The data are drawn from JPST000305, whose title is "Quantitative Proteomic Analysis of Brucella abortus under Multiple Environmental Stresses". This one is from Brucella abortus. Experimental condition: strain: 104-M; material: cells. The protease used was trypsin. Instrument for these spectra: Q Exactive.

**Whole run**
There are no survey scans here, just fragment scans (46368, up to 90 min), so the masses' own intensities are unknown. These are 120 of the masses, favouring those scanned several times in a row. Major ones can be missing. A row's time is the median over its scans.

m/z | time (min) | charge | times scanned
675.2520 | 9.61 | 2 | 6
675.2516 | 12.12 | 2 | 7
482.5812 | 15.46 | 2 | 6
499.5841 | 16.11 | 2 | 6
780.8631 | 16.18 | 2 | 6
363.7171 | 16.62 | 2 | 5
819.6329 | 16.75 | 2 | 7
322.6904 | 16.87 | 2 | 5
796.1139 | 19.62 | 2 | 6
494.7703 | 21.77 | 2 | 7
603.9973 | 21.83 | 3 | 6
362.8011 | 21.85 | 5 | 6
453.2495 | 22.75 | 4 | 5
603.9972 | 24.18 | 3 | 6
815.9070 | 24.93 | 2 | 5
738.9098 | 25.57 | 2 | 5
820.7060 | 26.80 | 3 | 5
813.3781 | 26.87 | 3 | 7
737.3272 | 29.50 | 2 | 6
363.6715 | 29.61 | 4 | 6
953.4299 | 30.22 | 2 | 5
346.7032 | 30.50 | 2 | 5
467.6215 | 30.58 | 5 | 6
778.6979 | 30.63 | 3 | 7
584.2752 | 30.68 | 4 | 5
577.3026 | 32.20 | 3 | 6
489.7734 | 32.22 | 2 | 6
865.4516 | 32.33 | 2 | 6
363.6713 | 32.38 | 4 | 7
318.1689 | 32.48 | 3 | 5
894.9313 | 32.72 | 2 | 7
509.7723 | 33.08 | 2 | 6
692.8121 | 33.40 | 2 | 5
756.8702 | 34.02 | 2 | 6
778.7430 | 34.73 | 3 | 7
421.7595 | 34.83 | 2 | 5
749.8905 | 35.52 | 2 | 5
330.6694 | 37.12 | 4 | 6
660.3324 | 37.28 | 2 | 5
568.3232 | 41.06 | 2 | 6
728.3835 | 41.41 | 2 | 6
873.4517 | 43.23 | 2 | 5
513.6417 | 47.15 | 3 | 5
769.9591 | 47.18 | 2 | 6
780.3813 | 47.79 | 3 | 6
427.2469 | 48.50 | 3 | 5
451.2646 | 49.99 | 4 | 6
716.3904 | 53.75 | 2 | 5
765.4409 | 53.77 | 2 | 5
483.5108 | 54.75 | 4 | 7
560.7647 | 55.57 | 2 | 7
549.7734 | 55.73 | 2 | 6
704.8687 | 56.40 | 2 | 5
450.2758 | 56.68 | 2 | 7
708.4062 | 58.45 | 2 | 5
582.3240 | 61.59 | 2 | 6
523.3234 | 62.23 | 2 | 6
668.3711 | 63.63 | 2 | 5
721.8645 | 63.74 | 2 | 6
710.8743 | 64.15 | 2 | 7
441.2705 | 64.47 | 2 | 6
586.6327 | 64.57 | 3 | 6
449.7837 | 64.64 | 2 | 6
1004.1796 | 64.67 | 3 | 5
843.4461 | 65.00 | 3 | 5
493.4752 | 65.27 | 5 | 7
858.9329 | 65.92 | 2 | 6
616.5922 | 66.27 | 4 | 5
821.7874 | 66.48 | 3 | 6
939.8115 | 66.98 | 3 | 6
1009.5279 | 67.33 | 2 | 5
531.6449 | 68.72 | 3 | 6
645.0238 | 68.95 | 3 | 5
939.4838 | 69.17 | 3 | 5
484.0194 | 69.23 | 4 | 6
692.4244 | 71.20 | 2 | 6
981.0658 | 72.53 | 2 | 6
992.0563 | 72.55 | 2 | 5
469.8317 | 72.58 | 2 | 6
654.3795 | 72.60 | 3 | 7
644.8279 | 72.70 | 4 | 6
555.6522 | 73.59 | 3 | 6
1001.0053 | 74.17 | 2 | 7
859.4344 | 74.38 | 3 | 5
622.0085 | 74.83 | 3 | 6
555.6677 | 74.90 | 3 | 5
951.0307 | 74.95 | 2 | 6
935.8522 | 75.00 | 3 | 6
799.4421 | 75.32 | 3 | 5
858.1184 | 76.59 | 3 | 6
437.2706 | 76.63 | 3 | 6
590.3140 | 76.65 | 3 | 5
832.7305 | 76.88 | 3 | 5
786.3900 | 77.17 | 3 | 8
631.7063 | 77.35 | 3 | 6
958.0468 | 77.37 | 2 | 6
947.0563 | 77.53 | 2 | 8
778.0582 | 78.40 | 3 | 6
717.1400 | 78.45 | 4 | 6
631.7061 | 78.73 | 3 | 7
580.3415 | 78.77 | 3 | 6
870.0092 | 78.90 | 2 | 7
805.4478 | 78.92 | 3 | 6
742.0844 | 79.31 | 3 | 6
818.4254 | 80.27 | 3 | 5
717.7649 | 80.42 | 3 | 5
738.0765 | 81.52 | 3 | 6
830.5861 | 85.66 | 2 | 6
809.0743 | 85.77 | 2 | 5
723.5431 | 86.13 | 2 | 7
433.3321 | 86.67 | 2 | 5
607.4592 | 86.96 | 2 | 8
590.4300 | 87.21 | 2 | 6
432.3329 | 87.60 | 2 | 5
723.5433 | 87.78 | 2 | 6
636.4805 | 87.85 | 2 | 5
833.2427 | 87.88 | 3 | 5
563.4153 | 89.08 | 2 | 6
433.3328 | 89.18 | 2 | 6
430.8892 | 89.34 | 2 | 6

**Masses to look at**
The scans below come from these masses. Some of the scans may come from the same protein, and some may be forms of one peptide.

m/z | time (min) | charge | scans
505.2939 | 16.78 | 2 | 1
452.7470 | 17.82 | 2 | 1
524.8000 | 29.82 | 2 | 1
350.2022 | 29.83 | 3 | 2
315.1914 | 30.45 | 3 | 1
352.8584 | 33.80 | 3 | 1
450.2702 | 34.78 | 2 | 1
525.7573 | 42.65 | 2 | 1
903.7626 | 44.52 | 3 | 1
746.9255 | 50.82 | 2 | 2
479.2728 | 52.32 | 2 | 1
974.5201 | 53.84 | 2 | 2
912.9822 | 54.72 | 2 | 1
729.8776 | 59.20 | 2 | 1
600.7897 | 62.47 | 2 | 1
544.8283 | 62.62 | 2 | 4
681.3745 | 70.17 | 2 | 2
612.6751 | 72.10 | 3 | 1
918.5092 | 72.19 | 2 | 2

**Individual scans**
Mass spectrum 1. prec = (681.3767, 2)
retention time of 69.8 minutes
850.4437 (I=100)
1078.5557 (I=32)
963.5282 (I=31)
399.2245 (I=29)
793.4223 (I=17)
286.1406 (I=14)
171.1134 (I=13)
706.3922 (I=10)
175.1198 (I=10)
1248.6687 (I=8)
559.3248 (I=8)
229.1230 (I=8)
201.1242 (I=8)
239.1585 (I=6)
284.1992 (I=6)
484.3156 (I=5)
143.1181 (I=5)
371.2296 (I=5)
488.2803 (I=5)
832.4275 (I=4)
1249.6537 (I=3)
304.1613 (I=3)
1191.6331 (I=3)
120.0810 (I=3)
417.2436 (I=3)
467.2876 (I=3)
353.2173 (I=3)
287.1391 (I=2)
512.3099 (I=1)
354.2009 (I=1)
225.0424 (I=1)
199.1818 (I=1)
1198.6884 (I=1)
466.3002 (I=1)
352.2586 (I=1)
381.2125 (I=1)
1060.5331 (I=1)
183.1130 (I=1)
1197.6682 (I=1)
Hits: {"LGLDIGSFAALER": "very strong, 99%"}
Protein: UbiH/COQ6 monooxygenase family (BruAb1_1875, Q57AZ7)
Ions assigned: y1 175.1198 | y2 304.1613 | y3 417.2436 | y4 488.2803 | y5 559.3248 | y6 706.3922 | y7 793.4223 | y8 850.4437 | y9 963.5282 | y10 1078.5557 | y11 1191.6331 | y12 1248.6687 | b2 171.1134 | b3 284.1992 | b4 399.2245 | b5 512.3099 | y2-NH3 287.1391 | y8-H2O 832.4275 | y10-H2O 1060.5331 | b4-H2O 381.2125 | a2 143.1181 | a4 371.2296 | a5 484.3156 | internal GLD 286.1406 | immonium F 120.0810

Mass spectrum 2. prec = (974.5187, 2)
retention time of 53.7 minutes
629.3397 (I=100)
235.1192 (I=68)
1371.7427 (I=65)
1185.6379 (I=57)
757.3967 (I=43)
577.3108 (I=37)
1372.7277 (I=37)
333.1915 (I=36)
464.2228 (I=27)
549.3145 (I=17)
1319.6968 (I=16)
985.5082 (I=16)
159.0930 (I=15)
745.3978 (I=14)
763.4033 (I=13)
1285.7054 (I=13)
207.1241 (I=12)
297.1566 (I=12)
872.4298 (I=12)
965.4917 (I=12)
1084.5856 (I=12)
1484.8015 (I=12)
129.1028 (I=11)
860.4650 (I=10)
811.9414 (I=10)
Hits: {"SAAPHLSVTVIDGAPAGAWK": "strong, 90%"}
Protein: UbiH/COQ6 monooxygenase family (BruAb1_1875, Q57AZ7)
Ions assigned: y2 333.1915 | y6 629.3397 | y8 757.3967 | y9 872.4298 | y10 985.5082 | y11 1084.5856 | y12 1185.6379 | y14 1371.7427 | y15 1484.8015 | b5 464.2228 | b6 577.3108 | b8 763.4033 | b14 1319.6968 | y1-H2O 129.1028 | b8-H2O 745.3978 | a6 549.3145 | internal PH-CO 207.1241 | internal PH 235.1192 | internal GAPA 297.1566 | immonium W 159.0930

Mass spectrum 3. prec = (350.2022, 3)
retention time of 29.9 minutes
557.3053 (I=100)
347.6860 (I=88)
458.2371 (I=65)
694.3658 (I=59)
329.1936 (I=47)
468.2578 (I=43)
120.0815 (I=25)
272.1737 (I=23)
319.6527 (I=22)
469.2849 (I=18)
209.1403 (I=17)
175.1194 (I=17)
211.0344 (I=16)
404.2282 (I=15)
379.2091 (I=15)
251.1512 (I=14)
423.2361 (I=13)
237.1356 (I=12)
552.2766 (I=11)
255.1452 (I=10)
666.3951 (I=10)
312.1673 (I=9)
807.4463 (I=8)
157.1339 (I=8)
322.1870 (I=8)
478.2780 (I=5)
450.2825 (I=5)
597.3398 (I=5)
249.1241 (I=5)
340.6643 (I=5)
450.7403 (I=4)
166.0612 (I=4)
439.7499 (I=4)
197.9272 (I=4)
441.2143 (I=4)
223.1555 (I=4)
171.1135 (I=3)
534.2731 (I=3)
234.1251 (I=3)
Hits: {"LGALHVEGPR": "very strong, 99%"}
Protein: UbiH/COQ6 monooxygenase family (BruAb1_1875, Q57AZ7)
Ions assigned: y1 175.1194 | y2 272.1737 | y3 329.1936 | y4 458.2371 | y5 557.3053 | y6 694.3658 | y6++ 347.6860 | y7 807.4463 | y7++ 404.2282 | y8++ 439.7499 | y9++ 468.2578 | b2 171.1135 | y2-NH3 255.1452 | y3-NH3 312.1673 | y4-NH3 441.2143 | internal HV-CO 209.1403 | internal LH-CO 223.1555 | internal HV 237.1356 | internal LH 251.1512 | internal ALH 322.1870 | internal GALH 379.2091

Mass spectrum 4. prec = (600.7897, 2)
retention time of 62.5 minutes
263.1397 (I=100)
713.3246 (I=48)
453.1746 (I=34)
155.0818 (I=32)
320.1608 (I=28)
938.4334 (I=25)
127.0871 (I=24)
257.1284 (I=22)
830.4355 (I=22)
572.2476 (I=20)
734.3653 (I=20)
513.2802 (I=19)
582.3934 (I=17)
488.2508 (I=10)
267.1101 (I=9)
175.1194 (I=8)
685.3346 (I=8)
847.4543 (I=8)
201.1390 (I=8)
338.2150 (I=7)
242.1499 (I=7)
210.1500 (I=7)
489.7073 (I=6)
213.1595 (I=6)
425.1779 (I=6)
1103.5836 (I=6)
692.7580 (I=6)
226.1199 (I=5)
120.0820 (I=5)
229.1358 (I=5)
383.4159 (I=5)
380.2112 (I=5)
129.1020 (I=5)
Hits: {"ADEHFLPAGPF": "moderate, 80%", "none of these": "very weak, 20%"}
Protein: UbiH/COQ6 monooxygenase family (BruAb1_1875, Q57AZ7), if the peptide is right
Ions assigned: y2 263.1397 | y3 320.1608 | y5 488.2508 | b4 453.1746 | b6 713.3246 | b9 938.4334 | a4 425.1779 | a6 685.3346 | internal GP-CO 127.0871 | internal GP 155.0818 | internal PAG 226.1199 | internal EH 267.1101 | immonium F 120.0820

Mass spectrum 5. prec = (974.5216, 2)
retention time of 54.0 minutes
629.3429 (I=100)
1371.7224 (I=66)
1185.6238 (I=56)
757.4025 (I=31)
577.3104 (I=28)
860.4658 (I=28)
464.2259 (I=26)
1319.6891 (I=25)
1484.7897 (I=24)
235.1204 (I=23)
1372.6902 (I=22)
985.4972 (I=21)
The same precursor as scan 2 and at about the same time. Shared peaks include that scan's b6, b14, y6, y8, y10, y12, y14 and y15.
Hits: {"SAAPHLSVTVIDGAPAGAWK": "strong, 90%"}
Protein: UbiH/COQ6 monooxygenase family (BruAb1_1875, Q57AZ7)
Ions assigned: y6 629.3429 | y8 757.4025 | y10 985.4972 | y12 1185.6238 | y14 1371.7224 | y15 1484.7897 | b5 464.2259 | b6 577.3104 | b14 1319.6891 | internal PH 235.1204

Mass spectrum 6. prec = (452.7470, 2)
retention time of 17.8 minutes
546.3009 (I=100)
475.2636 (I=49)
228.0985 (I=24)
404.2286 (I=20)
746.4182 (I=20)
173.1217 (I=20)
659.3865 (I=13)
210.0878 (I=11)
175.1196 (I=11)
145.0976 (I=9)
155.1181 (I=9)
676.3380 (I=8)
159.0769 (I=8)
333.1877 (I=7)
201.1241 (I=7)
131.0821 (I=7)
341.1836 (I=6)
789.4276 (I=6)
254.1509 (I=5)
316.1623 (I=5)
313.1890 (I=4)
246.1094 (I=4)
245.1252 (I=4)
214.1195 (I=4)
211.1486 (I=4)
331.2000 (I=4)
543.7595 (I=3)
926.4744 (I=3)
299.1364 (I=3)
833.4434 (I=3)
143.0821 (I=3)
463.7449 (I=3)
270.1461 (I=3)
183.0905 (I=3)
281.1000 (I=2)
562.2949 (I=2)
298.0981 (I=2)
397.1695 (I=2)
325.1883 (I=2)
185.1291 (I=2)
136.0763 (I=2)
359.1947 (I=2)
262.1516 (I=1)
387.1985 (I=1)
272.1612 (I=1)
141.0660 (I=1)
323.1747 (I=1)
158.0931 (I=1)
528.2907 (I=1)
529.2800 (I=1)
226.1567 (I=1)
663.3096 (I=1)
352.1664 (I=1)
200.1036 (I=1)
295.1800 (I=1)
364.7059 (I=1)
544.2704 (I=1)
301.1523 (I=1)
Hits: {"ASSIAAAASR": "very strong, 99%"}
Protein: UbiH/COQ6 monooxygenase family (BruAb1_1875, Q57AZ7)
Ions assigned: y1 175.1196 | y2 262.1516 | y3 333.1877 | y4 404.2286 | y5 475.2636 | y6 546.3009 | y7 659.3865 | y8 746.4182 | y9 833.4434 | b2 159.0769 | b3 246.1094 | b4 359.1947 | y1-NH3 158.0931 | y2-NH3 245.1252 | y3-NH3 316.1623 | y4-NH3 387.1985 | y6-H2O 528.2907 | y6-NH3 529.2800 | y8-H2O++ 364.7059 | b2-H2O 141.0660 | b3-H2O 228.0985 | b4-H2O 341.1836 | a2 131.0821 | a4 331.2000 | internal AA 143.0821 | internal IA 185.1291 | internal SI 201.1241 | internal AAA 214.1195 | internal AAAS 301.1523
Probable co-eluting peptide: TAVC(cam)HLNSSGGVR, 3+, precursor 453.23. Ions: b3 272.1612 | y6 562.2949 | y7 676.3380 | y8 789.4276

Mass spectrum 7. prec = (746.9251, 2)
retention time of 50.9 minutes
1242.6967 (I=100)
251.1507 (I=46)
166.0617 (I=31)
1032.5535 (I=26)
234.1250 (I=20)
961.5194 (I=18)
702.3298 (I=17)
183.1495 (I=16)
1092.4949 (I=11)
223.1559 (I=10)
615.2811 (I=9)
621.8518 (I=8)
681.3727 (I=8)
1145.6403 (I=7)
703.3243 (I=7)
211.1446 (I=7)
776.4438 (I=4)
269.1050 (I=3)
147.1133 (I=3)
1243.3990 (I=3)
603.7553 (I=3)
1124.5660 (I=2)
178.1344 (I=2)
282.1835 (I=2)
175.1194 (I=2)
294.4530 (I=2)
Hits: {"IHPIAGQGLNLGFR": "strong, 90%"}
Protein: UbiH/COQ6 monooxygenase family (BruAb1_1875, Q57AZ7)
Ions assigned: y1 175.1194 | y7 776.4438 | y9 961.5194 | y10 1032.5535 | y11 1145.6403 | y12 1242.6967 | y12++ 621.8518 | b2 251.1507 | a2 223.1559 | internal PI-CO 183.1495 | internal PI 211.1446 | internal PIA 282.1835

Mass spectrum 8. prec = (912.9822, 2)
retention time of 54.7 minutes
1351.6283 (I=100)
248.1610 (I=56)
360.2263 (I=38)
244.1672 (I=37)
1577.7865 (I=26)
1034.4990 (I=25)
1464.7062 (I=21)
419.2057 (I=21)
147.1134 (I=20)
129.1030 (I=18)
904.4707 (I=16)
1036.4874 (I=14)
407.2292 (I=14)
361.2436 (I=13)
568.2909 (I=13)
Hits: {"RFDTVQMGVTTDILTK": "strong, 90%"}
Protein: UbiH/COQ6 monooxygenase family (BruAb1_1875, Q57AZ7)
Ions assigned: y1 147.1134 | y2 248.1610 | y3 361.2436 | b3 419.2057 | b9 1034.4990 | b10++ 568.2909 | b12 1351.6283 | b13 1464.7062 | b14 1577.7865 | y1-H2O 129.1030 | prec-NH3++ 904.4707

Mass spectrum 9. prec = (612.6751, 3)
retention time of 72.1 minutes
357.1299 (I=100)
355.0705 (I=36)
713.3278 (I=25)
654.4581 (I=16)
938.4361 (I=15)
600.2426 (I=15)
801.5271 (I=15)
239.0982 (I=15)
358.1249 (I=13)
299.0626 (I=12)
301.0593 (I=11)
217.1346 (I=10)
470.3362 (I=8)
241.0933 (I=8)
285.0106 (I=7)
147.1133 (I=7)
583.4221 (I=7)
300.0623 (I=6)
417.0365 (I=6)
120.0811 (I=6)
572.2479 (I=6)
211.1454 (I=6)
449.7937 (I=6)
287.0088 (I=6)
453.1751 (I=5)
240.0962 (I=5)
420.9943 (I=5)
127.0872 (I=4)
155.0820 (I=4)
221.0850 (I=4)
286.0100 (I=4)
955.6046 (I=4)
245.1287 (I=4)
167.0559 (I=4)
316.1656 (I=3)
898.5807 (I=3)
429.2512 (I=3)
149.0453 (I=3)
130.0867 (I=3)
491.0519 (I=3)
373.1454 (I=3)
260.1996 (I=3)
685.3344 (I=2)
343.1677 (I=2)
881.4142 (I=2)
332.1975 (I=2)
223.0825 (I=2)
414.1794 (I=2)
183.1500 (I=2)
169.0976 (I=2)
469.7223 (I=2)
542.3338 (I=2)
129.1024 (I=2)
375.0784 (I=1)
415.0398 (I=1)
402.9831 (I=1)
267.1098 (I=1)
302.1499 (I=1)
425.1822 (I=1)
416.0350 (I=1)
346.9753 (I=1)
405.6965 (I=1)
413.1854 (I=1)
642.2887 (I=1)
Hits: {"ADEHFLPAGPFAILPLK": "very strong, 99%"}
Protein: UbiH/COQ6 monooxygenase family (BruAb1_1875, Q57AZ7)
Ions assigned: y1 147.1133 | y2 260.1996 | y4 470.3362 | y5 583.4221 | y6 654.4581 | y7 801.5271 | y8 898.5807 | y8++ 449.7937 | y9 955.6046 | b4 453.1751 | b5 600.2426 | b6 713.3278 | b7++ 405.6965 | b8 881.4142 | b9 938.4361 | b9++ 469.7223 | y1-H2O 129.1024 | y1-NH3 130.0867 | a4 425.1822 | a5 572.2479 | a6 685.3344 | internal GPF 302.1499 | internal PFA 316.1656 | internal FAI 332.1975 | internal EHF 414.1794 | internal FLPA 429.2512 | internal PFAIL 542.3338 | immonium F 120.0811

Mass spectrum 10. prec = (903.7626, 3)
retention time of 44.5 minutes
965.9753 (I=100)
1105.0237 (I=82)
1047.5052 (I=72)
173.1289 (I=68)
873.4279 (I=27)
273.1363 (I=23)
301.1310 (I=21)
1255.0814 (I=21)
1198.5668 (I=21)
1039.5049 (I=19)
Hits: {"TVNWDYGQSGIVC(cam)NVAHERPHGGR": "weak, 60%", "none of these": "weak, 40%"}
Protein: UbiH/COQ6 monooxygenase family (BruAb1_1875, Q57AZ7), if the peptide is right
Ions assigned: y16++ 873.4279 | y18++ 965.9753 | y19++ 1047.5052 | y20++ 1105.0237 | y22++ 1255.0814 | a2 173.1289 | internal NW-CO 273.1363 | internal NW 301.1310

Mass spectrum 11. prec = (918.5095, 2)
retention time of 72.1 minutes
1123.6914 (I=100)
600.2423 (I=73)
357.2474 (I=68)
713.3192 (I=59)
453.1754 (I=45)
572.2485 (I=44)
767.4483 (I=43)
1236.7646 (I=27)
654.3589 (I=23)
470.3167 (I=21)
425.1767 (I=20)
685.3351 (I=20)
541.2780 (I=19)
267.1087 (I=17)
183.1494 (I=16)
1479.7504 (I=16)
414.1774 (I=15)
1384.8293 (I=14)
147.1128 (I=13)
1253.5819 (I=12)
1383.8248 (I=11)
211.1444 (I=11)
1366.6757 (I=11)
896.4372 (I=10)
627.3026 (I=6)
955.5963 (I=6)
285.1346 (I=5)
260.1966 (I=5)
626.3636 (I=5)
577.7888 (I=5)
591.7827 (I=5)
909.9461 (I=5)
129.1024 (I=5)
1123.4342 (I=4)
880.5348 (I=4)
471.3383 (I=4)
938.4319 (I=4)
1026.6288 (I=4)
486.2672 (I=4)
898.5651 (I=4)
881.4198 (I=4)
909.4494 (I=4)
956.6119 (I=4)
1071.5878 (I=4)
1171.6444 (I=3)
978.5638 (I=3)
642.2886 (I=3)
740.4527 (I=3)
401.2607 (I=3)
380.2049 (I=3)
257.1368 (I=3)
The same neutral mass as scan 9, in a different charge state and at about the same time. Recurring here: that scan's b5, b6, b8, b9, y1, y2, y8 and y9.
Hits: {"ADEHFLPAGPFAILPLK": "very strong, 99%"}
Protein: UbiH/COQ6 monooxygenase family (BruAb1_1875, Q57AZ7)
Ions assigned: y1 147.1128 | y2 260.1966 | y3 357.2474 | y8 898.5651 | y9 955.5963 | y10 1026.6288 | y11 1123.6914 | y12 1236.7646 | y13 1383.8248 | b4 453.1754 | b5 600.2423 | b6 713.3192 | b8 881.4198 | b9 938.4319 | b11++ 591.7827 | b12 1253.5819 | b12++ 627.3026 | b13 1366.6757 | b14 1479.7504 | y1-H2O 129.1024 | a4 425.1767 | a5 572.2485 | internal LP-CO 183.1494 | internal LP 211.1444 | internal HF-CO 257.1368 | internal EH 267.1087 | internal HF 285.1346 | internal EHF 414.1774 | internal PAGPFA 541.2780 | y13 isotope 1384.8293

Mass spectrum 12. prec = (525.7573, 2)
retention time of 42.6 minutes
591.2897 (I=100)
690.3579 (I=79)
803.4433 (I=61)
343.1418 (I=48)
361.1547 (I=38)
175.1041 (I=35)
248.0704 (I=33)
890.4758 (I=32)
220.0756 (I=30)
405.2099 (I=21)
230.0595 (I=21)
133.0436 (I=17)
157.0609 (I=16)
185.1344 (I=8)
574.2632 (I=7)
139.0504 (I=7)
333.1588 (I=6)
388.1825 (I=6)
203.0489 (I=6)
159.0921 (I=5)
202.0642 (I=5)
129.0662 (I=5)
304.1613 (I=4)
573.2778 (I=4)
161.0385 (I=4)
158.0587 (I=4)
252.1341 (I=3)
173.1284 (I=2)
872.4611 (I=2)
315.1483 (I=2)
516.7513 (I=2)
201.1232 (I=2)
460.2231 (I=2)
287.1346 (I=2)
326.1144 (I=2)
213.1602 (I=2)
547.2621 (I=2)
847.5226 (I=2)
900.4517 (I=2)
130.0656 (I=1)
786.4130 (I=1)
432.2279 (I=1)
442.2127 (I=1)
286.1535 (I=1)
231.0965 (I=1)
Hits: {"C(cam)SLVWTER": "very strong, 99%"}
Protein: UbiH/COQ6 monooxygenase family (BruAb1_1875, Q57AZ7)
Ions assigned: y2 304.1613 | y3 405.2099 | y4 591.2897 | y5 690.3579 | y6 803.4433 | y7 890.4758 | b2 248.0704 | b3 361.1547 | b4 460.2231 | y2-H2O 286.1535 | y2-NH3 287.1346 | y3-NH3 388.1825 | y4-H2O 573.2778 | y4-NH3 574.2632 | y6-NH3 786.4130 | y7-H2O 872.4611 | b2-H2O 230.0595 | b3-H2O 343.1418 | b4-H2O 442.2127 | a1 133.0436 | a2 220.0756 | a3 333.1588 | a4 432.2279 | prec-H2O++ 516.7513 | internal SL-CO 173.1284 | internal SL 201.1232 | internal LV 213.1602 | internal TE 231.0965 | immonium W 159.0921

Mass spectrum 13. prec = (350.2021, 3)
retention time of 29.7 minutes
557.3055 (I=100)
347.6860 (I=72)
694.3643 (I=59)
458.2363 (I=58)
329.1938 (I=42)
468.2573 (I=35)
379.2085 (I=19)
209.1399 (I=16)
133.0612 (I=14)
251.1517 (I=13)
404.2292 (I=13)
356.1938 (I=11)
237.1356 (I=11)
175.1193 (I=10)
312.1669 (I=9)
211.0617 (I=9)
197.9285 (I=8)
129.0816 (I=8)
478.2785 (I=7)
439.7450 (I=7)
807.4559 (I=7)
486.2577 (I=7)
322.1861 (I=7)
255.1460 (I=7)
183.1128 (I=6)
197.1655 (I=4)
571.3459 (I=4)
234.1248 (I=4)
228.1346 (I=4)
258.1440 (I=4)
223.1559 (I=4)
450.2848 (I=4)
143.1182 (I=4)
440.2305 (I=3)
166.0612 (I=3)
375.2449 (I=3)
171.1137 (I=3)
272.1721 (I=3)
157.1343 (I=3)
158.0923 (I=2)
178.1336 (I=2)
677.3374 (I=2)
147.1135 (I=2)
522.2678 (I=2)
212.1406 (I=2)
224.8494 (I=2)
Same precursor as scan 3 and at about the same time. Recurring here: scan 3's y4, y5, y6, y6++, y7, y7++, y8++ and y9++.
Hits: {"LGALHVEGPR": "very strong, 99%"}
Protein: UbiH/COQ6 monooxygenase family (BruAb1_1875, Q57AZ7)
Ions assigned: y1 175.1193 | y2 272.1721 | y3 329.1938 | y4 458.2363 | y5 557.3055 | y6 694.3643 | y6++ 347.6860 | y7 807.4559 | y7++ 404.2292 | y8++ 439.7450 | y9++ 468.2573 | b2 171.1137 | y1-NH3 158.0923 | y2-NH3 255.1460 | y3-NH3 312.1669 | y4-H2O 440.2305 | y6-NH3 677.3374 | a2 143.1182 | internal HV-CO 209.1399 | internal LH-CO 223.1559 | internal HV 237.1356 | internal LH 251.1517 | internal ALH 322.1861 | internal GALH 379.2085

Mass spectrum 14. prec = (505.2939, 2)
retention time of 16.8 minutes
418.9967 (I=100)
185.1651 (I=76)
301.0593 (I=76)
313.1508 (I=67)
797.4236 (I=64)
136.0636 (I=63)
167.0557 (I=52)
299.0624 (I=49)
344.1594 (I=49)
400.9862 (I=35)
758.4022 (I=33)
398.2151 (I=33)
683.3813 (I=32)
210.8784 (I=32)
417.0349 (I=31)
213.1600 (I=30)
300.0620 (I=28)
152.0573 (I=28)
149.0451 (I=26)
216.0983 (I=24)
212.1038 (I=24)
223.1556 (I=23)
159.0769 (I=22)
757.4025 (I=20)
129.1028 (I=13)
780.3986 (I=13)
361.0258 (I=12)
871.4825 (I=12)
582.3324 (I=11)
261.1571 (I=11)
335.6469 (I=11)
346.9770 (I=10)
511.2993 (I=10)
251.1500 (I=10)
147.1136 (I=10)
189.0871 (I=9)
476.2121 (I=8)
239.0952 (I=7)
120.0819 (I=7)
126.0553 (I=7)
Hits: {"VLNTALHNK": "very strong, 99%"}
Protein: UbiH/COQ6 monooxygenase family (BruAb1_1875, Q57AZ7)
Ions assigned: y1 147.1136 | y2 261.1571 | y3 398.2151 | y4 511.2993 | y5 582.3324 | y6 683.3813 | y7 797.4236 | b2 213.1600 | y1-H2O 129.1028 | y7-NH3 780.3986 | a2 185.1651

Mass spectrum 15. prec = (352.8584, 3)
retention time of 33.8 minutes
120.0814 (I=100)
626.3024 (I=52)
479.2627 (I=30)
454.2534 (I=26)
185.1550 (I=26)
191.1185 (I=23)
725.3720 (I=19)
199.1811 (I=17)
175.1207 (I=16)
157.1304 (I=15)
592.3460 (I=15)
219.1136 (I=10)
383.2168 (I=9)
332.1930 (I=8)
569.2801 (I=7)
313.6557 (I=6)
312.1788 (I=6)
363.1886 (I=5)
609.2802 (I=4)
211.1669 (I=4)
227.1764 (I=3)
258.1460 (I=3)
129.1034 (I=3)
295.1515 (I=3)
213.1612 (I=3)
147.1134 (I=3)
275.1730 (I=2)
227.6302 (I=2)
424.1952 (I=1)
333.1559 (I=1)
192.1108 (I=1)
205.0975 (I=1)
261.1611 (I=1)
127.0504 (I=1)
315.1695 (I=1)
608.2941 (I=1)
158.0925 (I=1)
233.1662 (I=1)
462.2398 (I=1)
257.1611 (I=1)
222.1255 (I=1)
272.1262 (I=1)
Hits: {"FALVGDAAHR": "very strong, 99%"}
Protein: UbiH/COQ6 monooxygenase family (BruAb1_1875, Q57AZ7)
Ions assigned: y1 175.1207 | y2 312.1788 | y3 383.2168 | y3++ 192.1108 | y4 454.2534 | y4++ 227.6302 | y5 569.2801 | y6 626.3024 | y6++ 313.6557 | y7 725.3720 | y7++ 363.1886 | b2 219.1136 | y1-NH3 158.0925 | y2-NH3 295.1515 | y6-H2O 608.2941 | y6-NH3 609.2802 | a2 191.1185 | internal LV 213.1612 | internal VGD 272.1262 | immonium F 120.0814

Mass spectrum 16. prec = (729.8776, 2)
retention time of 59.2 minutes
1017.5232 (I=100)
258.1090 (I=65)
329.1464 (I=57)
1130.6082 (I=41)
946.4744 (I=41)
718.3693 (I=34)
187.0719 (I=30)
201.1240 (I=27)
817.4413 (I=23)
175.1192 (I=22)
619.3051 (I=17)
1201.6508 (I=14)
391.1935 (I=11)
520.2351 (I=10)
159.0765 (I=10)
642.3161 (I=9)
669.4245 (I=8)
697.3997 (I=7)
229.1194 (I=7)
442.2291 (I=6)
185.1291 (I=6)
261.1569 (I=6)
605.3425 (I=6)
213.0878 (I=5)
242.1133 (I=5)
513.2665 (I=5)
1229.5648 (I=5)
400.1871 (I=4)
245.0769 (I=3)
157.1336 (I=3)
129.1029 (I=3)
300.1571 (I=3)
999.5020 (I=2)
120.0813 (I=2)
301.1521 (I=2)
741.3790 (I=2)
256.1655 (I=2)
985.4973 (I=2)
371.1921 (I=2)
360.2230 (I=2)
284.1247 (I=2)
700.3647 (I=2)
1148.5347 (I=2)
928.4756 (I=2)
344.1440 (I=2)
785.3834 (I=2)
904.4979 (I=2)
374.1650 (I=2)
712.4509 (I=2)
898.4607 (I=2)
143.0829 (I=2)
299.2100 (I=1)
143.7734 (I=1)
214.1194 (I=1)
Hits: {"DAAAIAEVVVETDR": "very strong, 99%"}
Protein: UbiH/COQ6 monooxygenase family (BruAb1_1875, Q57AZ7)
Ions assigned: y1 175.1192 | y3 391.1935 | y4 520.2351 | y5 619.3051 | y6 718.3693 | y7 817.4413 | y8 946.4744 | y9 1017.5232 | y10 1130.6082 | y11 1201.6508 | b2 187.0719 | b3 258.1090 | b4 329.1464 | b5 442.2291 | b6 513.2665 | b7 642.3161 | b8 741.3790 | y3-NH3 374.1650 | y6-H2O 700.3647 | y8-H2O 928.4756 | y9-H2O 999.5020 | a2 159.0765 | a4 301.1521 | internal AA 143.0829 | internal AI-CO 157.1336 | internal AI 185.1291 | internal AAA 214.1194 | internal AAI 256.1655 | internal AEV 300.1571
Probable co-eluting peptide: DIDESLDFYVNK, 2+, precursor 729.35. Ions: b2 229.1194 | y2 261.1569 | b3 344.1440 | y3 360.2230 | y6 785.3834 | y8 985.4973 | y10 1229.5648

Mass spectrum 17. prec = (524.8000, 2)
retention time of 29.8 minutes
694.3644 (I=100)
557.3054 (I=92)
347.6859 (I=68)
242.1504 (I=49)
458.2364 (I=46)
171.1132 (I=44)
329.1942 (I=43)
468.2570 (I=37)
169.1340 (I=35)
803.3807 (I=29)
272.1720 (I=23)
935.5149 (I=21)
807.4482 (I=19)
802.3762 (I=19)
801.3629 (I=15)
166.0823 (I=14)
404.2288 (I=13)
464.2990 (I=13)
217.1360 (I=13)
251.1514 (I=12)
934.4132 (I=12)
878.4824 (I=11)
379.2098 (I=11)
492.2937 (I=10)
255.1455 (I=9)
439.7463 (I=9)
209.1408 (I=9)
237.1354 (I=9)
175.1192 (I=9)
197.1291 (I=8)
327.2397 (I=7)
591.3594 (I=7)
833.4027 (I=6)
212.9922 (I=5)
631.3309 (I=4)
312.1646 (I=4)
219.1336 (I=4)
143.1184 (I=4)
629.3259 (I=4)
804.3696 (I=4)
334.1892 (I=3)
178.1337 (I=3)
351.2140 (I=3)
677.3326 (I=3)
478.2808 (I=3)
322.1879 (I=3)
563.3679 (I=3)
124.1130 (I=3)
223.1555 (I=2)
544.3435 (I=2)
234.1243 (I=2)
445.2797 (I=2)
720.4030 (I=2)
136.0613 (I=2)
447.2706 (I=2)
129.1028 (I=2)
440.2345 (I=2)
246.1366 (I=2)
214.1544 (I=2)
Same neutral mass as scan 3, in a different charge state and at about the same time. Recurring here: that scan's y4, y5, y6, y6++, y7, y7++, y8++ and y9++.
Hits: {"LGALHVEGPR": "very strong, 99%"}
Protein: UbiH/COQ6 monooxygenase family (BruAb1_1875, Q57AZ7)
Ions assigned: y1 175.1192 | y2 272.1720 | y3 329.1942 | y4 458.2364 | y5 557.3054 | y6 694.3644 | y6++ 347.6859 | y7 807.4482 | y7++ 404.2288 | y8 878.4824 | y8++ 439.7463 | y9 935.5149 | y9++ 468.2570 | b2 171.1132 | b3 242.1504 | b5 492.2937 | b6 591.3594 | b7 720.4030 | y2-NH3 255.1455 | y3-NH3 312.1646 | y6-NH3 677.3326 | a2 143.1184 | a3 214.1544 | a5 464.2990 | a6 563.3679 | internal HV-CO 209.1408 | internal LH-CO 223.1555 | internal HV 237.1354 | internal LH 251.1514 | internal ALH 322.1879 | internal GALH 379.2098

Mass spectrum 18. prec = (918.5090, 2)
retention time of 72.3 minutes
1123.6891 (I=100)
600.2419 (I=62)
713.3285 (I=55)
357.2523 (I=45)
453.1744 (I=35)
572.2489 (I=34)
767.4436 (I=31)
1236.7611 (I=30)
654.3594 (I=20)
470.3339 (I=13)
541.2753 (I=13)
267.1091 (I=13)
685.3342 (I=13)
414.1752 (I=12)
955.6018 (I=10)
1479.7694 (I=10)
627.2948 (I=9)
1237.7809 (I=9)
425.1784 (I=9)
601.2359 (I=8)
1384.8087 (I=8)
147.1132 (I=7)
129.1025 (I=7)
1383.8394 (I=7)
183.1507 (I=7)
The same neutral mass as scan 9, in a different charge state and at about the same time. Shared peaks include that scan's b4, b5, b6, y1, y4 and y9.
Hits: {"ADEHFLPAGPFAILPLK": "very strong, 99%"}
Protein: UbiH/COQ6 monooxygenase family (BruAb1_1875, Q57AZ7)
Ions assigned: y1 147.1132 | y3 357.2523 | y4 470.3339 | y9 955.6018 | y11 1123.6891 | y12 1236.7611 | y13 1383.8394 | b4 453.1744 | b5 600.2419 | b6 713.3285 | b12++ 627.2948 | b14 1479.7694 | y1-H2O 129.1025 | a4 425.1784 | a5 572.2489 | a6 685.3342 | internal EH 267.1091 | internal EHF 414.1752 | internal PAGPFA 541.2753

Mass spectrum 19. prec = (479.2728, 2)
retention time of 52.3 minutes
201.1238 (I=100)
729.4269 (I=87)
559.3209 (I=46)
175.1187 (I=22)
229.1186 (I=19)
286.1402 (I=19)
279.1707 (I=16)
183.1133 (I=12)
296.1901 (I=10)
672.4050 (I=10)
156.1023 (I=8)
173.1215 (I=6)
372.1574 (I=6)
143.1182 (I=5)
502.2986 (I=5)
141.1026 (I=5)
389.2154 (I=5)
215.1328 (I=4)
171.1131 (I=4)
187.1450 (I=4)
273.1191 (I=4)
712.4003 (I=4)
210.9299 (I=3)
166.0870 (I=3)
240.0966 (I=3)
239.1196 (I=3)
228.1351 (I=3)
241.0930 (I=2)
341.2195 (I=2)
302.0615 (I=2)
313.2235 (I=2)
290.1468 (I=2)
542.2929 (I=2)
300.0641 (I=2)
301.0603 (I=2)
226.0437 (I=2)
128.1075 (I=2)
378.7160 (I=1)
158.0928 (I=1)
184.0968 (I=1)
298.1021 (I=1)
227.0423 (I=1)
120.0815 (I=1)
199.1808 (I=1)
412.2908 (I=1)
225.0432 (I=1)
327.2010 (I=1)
Hits: {"DIGLGLVDR": "very strong, 99%"}
Protein: UbiH/COQ6 monooxygenase family (BruAb1_1875, Q57AZ7)
Ions assigned: y1 175.1187 | y2 290.1468 | y3 389.2154 | y4 502.2986 | y5 559.3209 | y6 672.4050 | y7 729.4269 | b2 229.1186 | b3 286.1402 | y1-NH3 158.0928 | y2-NH3 273.1191 | y5-NH3 542.2929 | y7-NH3 712.4003 | a2 201.1238 | internal IG-CO 143.1182 | internal IG 171.1131 | internal GLG 228.1351 | internal IGLG 341.2195

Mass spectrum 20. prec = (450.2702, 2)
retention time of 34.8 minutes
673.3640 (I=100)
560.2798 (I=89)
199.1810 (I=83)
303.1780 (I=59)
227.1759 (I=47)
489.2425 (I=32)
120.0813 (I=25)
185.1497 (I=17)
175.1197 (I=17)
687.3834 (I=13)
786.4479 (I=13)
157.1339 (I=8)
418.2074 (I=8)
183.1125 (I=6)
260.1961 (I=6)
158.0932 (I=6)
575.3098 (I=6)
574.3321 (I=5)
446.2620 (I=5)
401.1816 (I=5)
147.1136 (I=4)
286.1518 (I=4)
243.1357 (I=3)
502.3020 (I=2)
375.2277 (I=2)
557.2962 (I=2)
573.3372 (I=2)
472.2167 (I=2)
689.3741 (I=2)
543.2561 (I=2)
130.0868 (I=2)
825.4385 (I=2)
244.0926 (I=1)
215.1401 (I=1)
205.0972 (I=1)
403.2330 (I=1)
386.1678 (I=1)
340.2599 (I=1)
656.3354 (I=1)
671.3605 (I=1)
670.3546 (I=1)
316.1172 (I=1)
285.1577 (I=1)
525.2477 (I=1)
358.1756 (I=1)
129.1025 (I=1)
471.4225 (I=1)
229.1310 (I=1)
Hits: {"LLIAADGAR": "very strong, 99%"}
Protein: UbiH/COQ6 monooxygenase family (BruAb1_1875, Q57AZ7)
Ions assigned: y1 175.1197 | y3 303.1780 | y4 418.2074 | y5 489.2425 | y6 560.2798 | y7 673.3640 | y8 786.4479 | b2 227.1759 | b3 340.2599 | y1-NH3 158.0932 | y2-NH3 229.1310 | y3-NH3 286.1518 | y4-NH3 401.1816 | y5-NH3 472.2167 | y6-NH3 543.2561 | y7-NH3 656.3354 | a2 199.1810 | internal ADG 244.0926

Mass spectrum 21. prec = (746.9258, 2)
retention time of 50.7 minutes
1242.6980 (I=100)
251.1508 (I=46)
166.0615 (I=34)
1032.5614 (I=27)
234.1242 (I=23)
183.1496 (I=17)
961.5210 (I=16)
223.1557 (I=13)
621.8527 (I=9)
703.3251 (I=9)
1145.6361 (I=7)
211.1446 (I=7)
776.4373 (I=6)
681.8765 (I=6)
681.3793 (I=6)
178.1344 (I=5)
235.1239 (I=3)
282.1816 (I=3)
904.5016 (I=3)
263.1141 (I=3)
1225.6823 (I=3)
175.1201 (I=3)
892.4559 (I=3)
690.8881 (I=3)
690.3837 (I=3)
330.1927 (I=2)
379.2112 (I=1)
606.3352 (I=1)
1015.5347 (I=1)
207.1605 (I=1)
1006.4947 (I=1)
Same precursor as scan 7 and at about the same time. Recurring here: scan 7's b2, y1, y7, y9, y10, y11, y12 and y12++.
Hits: {"IHPIAGQGLNLGFR": "very strong, 99%"}
Protein: UbiH/COQ6 monooxygenase family (BruAb1_1875, Q57AZ7)
Ions assigned: y1 175.1201 | y3 379.2112 | y5 606.3352 | y7 776.4373 | y8 904.5016 | y9 961.5210 | y10 1032.5614 | y11 1145.6361 | y12 1242.6980 | y12++ 621.8527 | y13++ 690.3837 | b2 251.1508 | y10-NH3 1015.5347 | y12-NH3 1225.6823 | y13-NH3++ 681.8765 | b3-H2O 330.1927 | a2 223.1557 | internal PI-CO 183.1496 | internal PI 211.1446 | internal PIA 282.1816 | y13++ isotope 690.8881

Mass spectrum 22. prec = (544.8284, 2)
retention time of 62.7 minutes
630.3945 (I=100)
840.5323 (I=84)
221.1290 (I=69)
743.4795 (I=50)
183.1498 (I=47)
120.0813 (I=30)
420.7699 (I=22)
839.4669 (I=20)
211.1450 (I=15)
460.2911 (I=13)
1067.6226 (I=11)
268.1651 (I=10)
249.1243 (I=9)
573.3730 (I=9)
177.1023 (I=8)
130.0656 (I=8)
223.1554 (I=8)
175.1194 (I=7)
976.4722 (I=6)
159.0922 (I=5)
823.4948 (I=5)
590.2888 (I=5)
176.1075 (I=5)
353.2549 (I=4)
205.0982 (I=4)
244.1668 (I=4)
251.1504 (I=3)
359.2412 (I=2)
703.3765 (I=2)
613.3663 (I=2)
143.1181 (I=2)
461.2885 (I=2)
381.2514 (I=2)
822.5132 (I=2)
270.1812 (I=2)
Hits: {"TFPLGLTLAR": "very strong, 99%"}
Protein: UbiH/COQ6 monooxygenase family (BruAb1_1875, Q57AZ7)
Ions assigned: y1 175.1194 | y3 359.2412 | y4 460.2911 | y5 573.3730 | y6 630.3945 | y7 743.4795 | y8 840.5323 | y8++ 420.7699 | b2 249.1243 | y6-NH3 613.3663 | a2 221.1290 | internal PL-CO 183.1498 | internal PL 211.1450 | internal PLG 268.1651 | internal PLGL 381.2514 | immonium F 120.0813

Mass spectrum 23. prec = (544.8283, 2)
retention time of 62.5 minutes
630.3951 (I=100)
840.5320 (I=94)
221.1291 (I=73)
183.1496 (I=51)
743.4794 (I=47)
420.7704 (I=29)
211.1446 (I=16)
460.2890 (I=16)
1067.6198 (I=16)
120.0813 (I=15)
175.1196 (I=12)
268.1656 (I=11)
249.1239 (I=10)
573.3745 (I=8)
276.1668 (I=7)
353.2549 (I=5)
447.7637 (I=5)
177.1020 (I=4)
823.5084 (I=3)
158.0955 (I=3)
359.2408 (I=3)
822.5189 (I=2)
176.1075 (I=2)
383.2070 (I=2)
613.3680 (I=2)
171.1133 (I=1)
The same precursor as scan 22 and at about the same time. Shared peaks include scan 22's y1, y3, y4, y5, y6, y7, y8 and y8++.
Hits: {"TFPLGLTLAR": "very strong, 99%"}
Protein: UbiH/COQ6 monooxygenase family (BruAb1_1875, Q57AZ7)
Ions assigned: y1 175.1196 | y3 359.2408 | y4 460.2890 | y5 573.3745 | y6 630.3951 | y7 743.4794 | y8 840.5320 | y8++ 420.7704 | b2 249.1239 | y1-NH3 158.0955 | y6-NH3 613.3680 | y8-H2O 822.5189 | y8-NH3 823.5084 | a2 221.1291 | internal LG 171.1133 | internal PL-CO 183.1496 | internal PL 211.1446 | internal PLG 268.1656 | immonium F 120.0813

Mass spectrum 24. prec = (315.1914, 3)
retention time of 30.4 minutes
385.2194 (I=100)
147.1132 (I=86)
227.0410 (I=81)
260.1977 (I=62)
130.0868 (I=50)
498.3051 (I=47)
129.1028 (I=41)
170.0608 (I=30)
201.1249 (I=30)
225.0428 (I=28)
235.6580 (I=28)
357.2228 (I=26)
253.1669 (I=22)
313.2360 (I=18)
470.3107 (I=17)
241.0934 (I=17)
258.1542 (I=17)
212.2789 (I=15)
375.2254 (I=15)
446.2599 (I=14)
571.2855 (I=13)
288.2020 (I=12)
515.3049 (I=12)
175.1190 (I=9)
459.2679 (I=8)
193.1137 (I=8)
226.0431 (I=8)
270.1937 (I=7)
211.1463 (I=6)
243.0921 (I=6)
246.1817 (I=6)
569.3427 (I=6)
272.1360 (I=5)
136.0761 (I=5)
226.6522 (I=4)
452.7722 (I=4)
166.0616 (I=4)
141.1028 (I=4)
Hits: {"LRDLADIK": "very strong, 99%"}
Protein: UbiH/COQ6 monooxygenase family (BruAb1_1875, Q57AZ7)
Ions assigned: y1 147.1132 | y2 260.1977 | y3 375.2254 | y4 446.2599 | b2 270.1937 | b3 385.2194 | b3++ 193.1137 | b4 498.3051 | b5 569.3427 | y1-H2O 129.1028 | y1-NH3 130.0868 | b2-NH3 253.1669 | a3 357.2228 | a4 470.3107 | internal RD 272.1360

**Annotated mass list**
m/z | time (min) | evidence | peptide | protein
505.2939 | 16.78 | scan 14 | VLNTALHNK | UbiH/COQ6 monooxygenase family (Q57AZ7)
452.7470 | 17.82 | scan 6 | ASSIAAAASR | UbiH/COQ6 monooxygenase family (Q57AZ7)
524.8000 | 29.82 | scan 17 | LGALHVEGPR | UbiH/COQ6 monooxygenase family (Q57AZ7)
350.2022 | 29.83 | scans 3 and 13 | LGALHVEGPR | UbiH/COQ6 monooxygenase family (Q57AZ7)
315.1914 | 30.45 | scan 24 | LRDLADIK | UbiH/COQ6 monooxygenase family (Q57AZ7)
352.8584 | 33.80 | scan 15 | FALVGDAAHR | UbiH/COQ6 monooxygenase family (Q57AZ7)
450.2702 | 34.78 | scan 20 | LLIAADGAR | UbiH/COQ6 monooxygenase family (Q57AZ7)
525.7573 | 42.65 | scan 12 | C(cam)SLVWTER | UbiH/COQ6 monooxygenase family (Q57AZ7)
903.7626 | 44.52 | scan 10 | TVNWDYGQSGIVC(cam)NVAHERPHGGR (uncertain) | UbiH/COQ6 monooxygenase family (Q57AZ7), if the peptide is right
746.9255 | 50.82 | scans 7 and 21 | IHPIAGQGLNLGFR | UbiH/COQ6 monooxygenase family (Q57AZ7)
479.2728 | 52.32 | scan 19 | DIGLGLVDR | UbiH/COQ6 monooxygenase family (Q57AZ7)
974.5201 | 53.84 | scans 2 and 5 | SAAPHLSVTVIDGAPAGAWK | UbiH/COQ6 monooxygenase family (Q57AZ7)
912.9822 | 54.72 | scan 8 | RFDTVQMGVTTDILTK | UbiH/COQ6 monooxygenase family (Q57AZ7)
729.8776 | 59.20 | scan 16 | DAAAIAEVVVETDR | UbiH/COQ6 monooxygenase family (Q57AZ7)
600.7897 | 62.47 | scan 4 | ADEHFLPAGPF (uncertain) | UbiH/COQ6 monooxygenase family (Q57AZ7), if the peptide is right
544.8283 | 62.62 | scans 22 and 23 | TFPLGLTLAR | UbiH/COQ6 monooxygenase family (Q57AZ7)
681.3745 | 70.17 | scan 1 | LGLDIGSFAALER | UbiH/COQ6 monooxygenase family (Q57AZ7)
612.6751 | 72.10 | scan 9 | ADEHFLPAGPFAILPLK | UbiH/COQ6 monooxygenase family (Q57AZ7)
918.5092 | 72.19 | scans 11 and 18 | ADEHFLPAGPFAILPLK | UbiH/COQ6 monooxygenase family (Q57AZ7)

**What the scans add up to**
- Scans 1, 2, 3, 5, 6, 7, 8, 9, 11, 12, 13, 14, 15, 16, 17, 18, 19, 20, 21, 22, 23 and 24: 15 peptides of UbiH/COQ6 monooxygenase family (BruAb1_1875, Q57AZ7). These scans cover residues 33-52, 57-66, 123-131, 169-177, 180-187, 212-228, 232-239, 266-275, 277-286, 293-343, 349-364 and 378-386 of its 414 residues. Scans 4 and 10 may belong here too.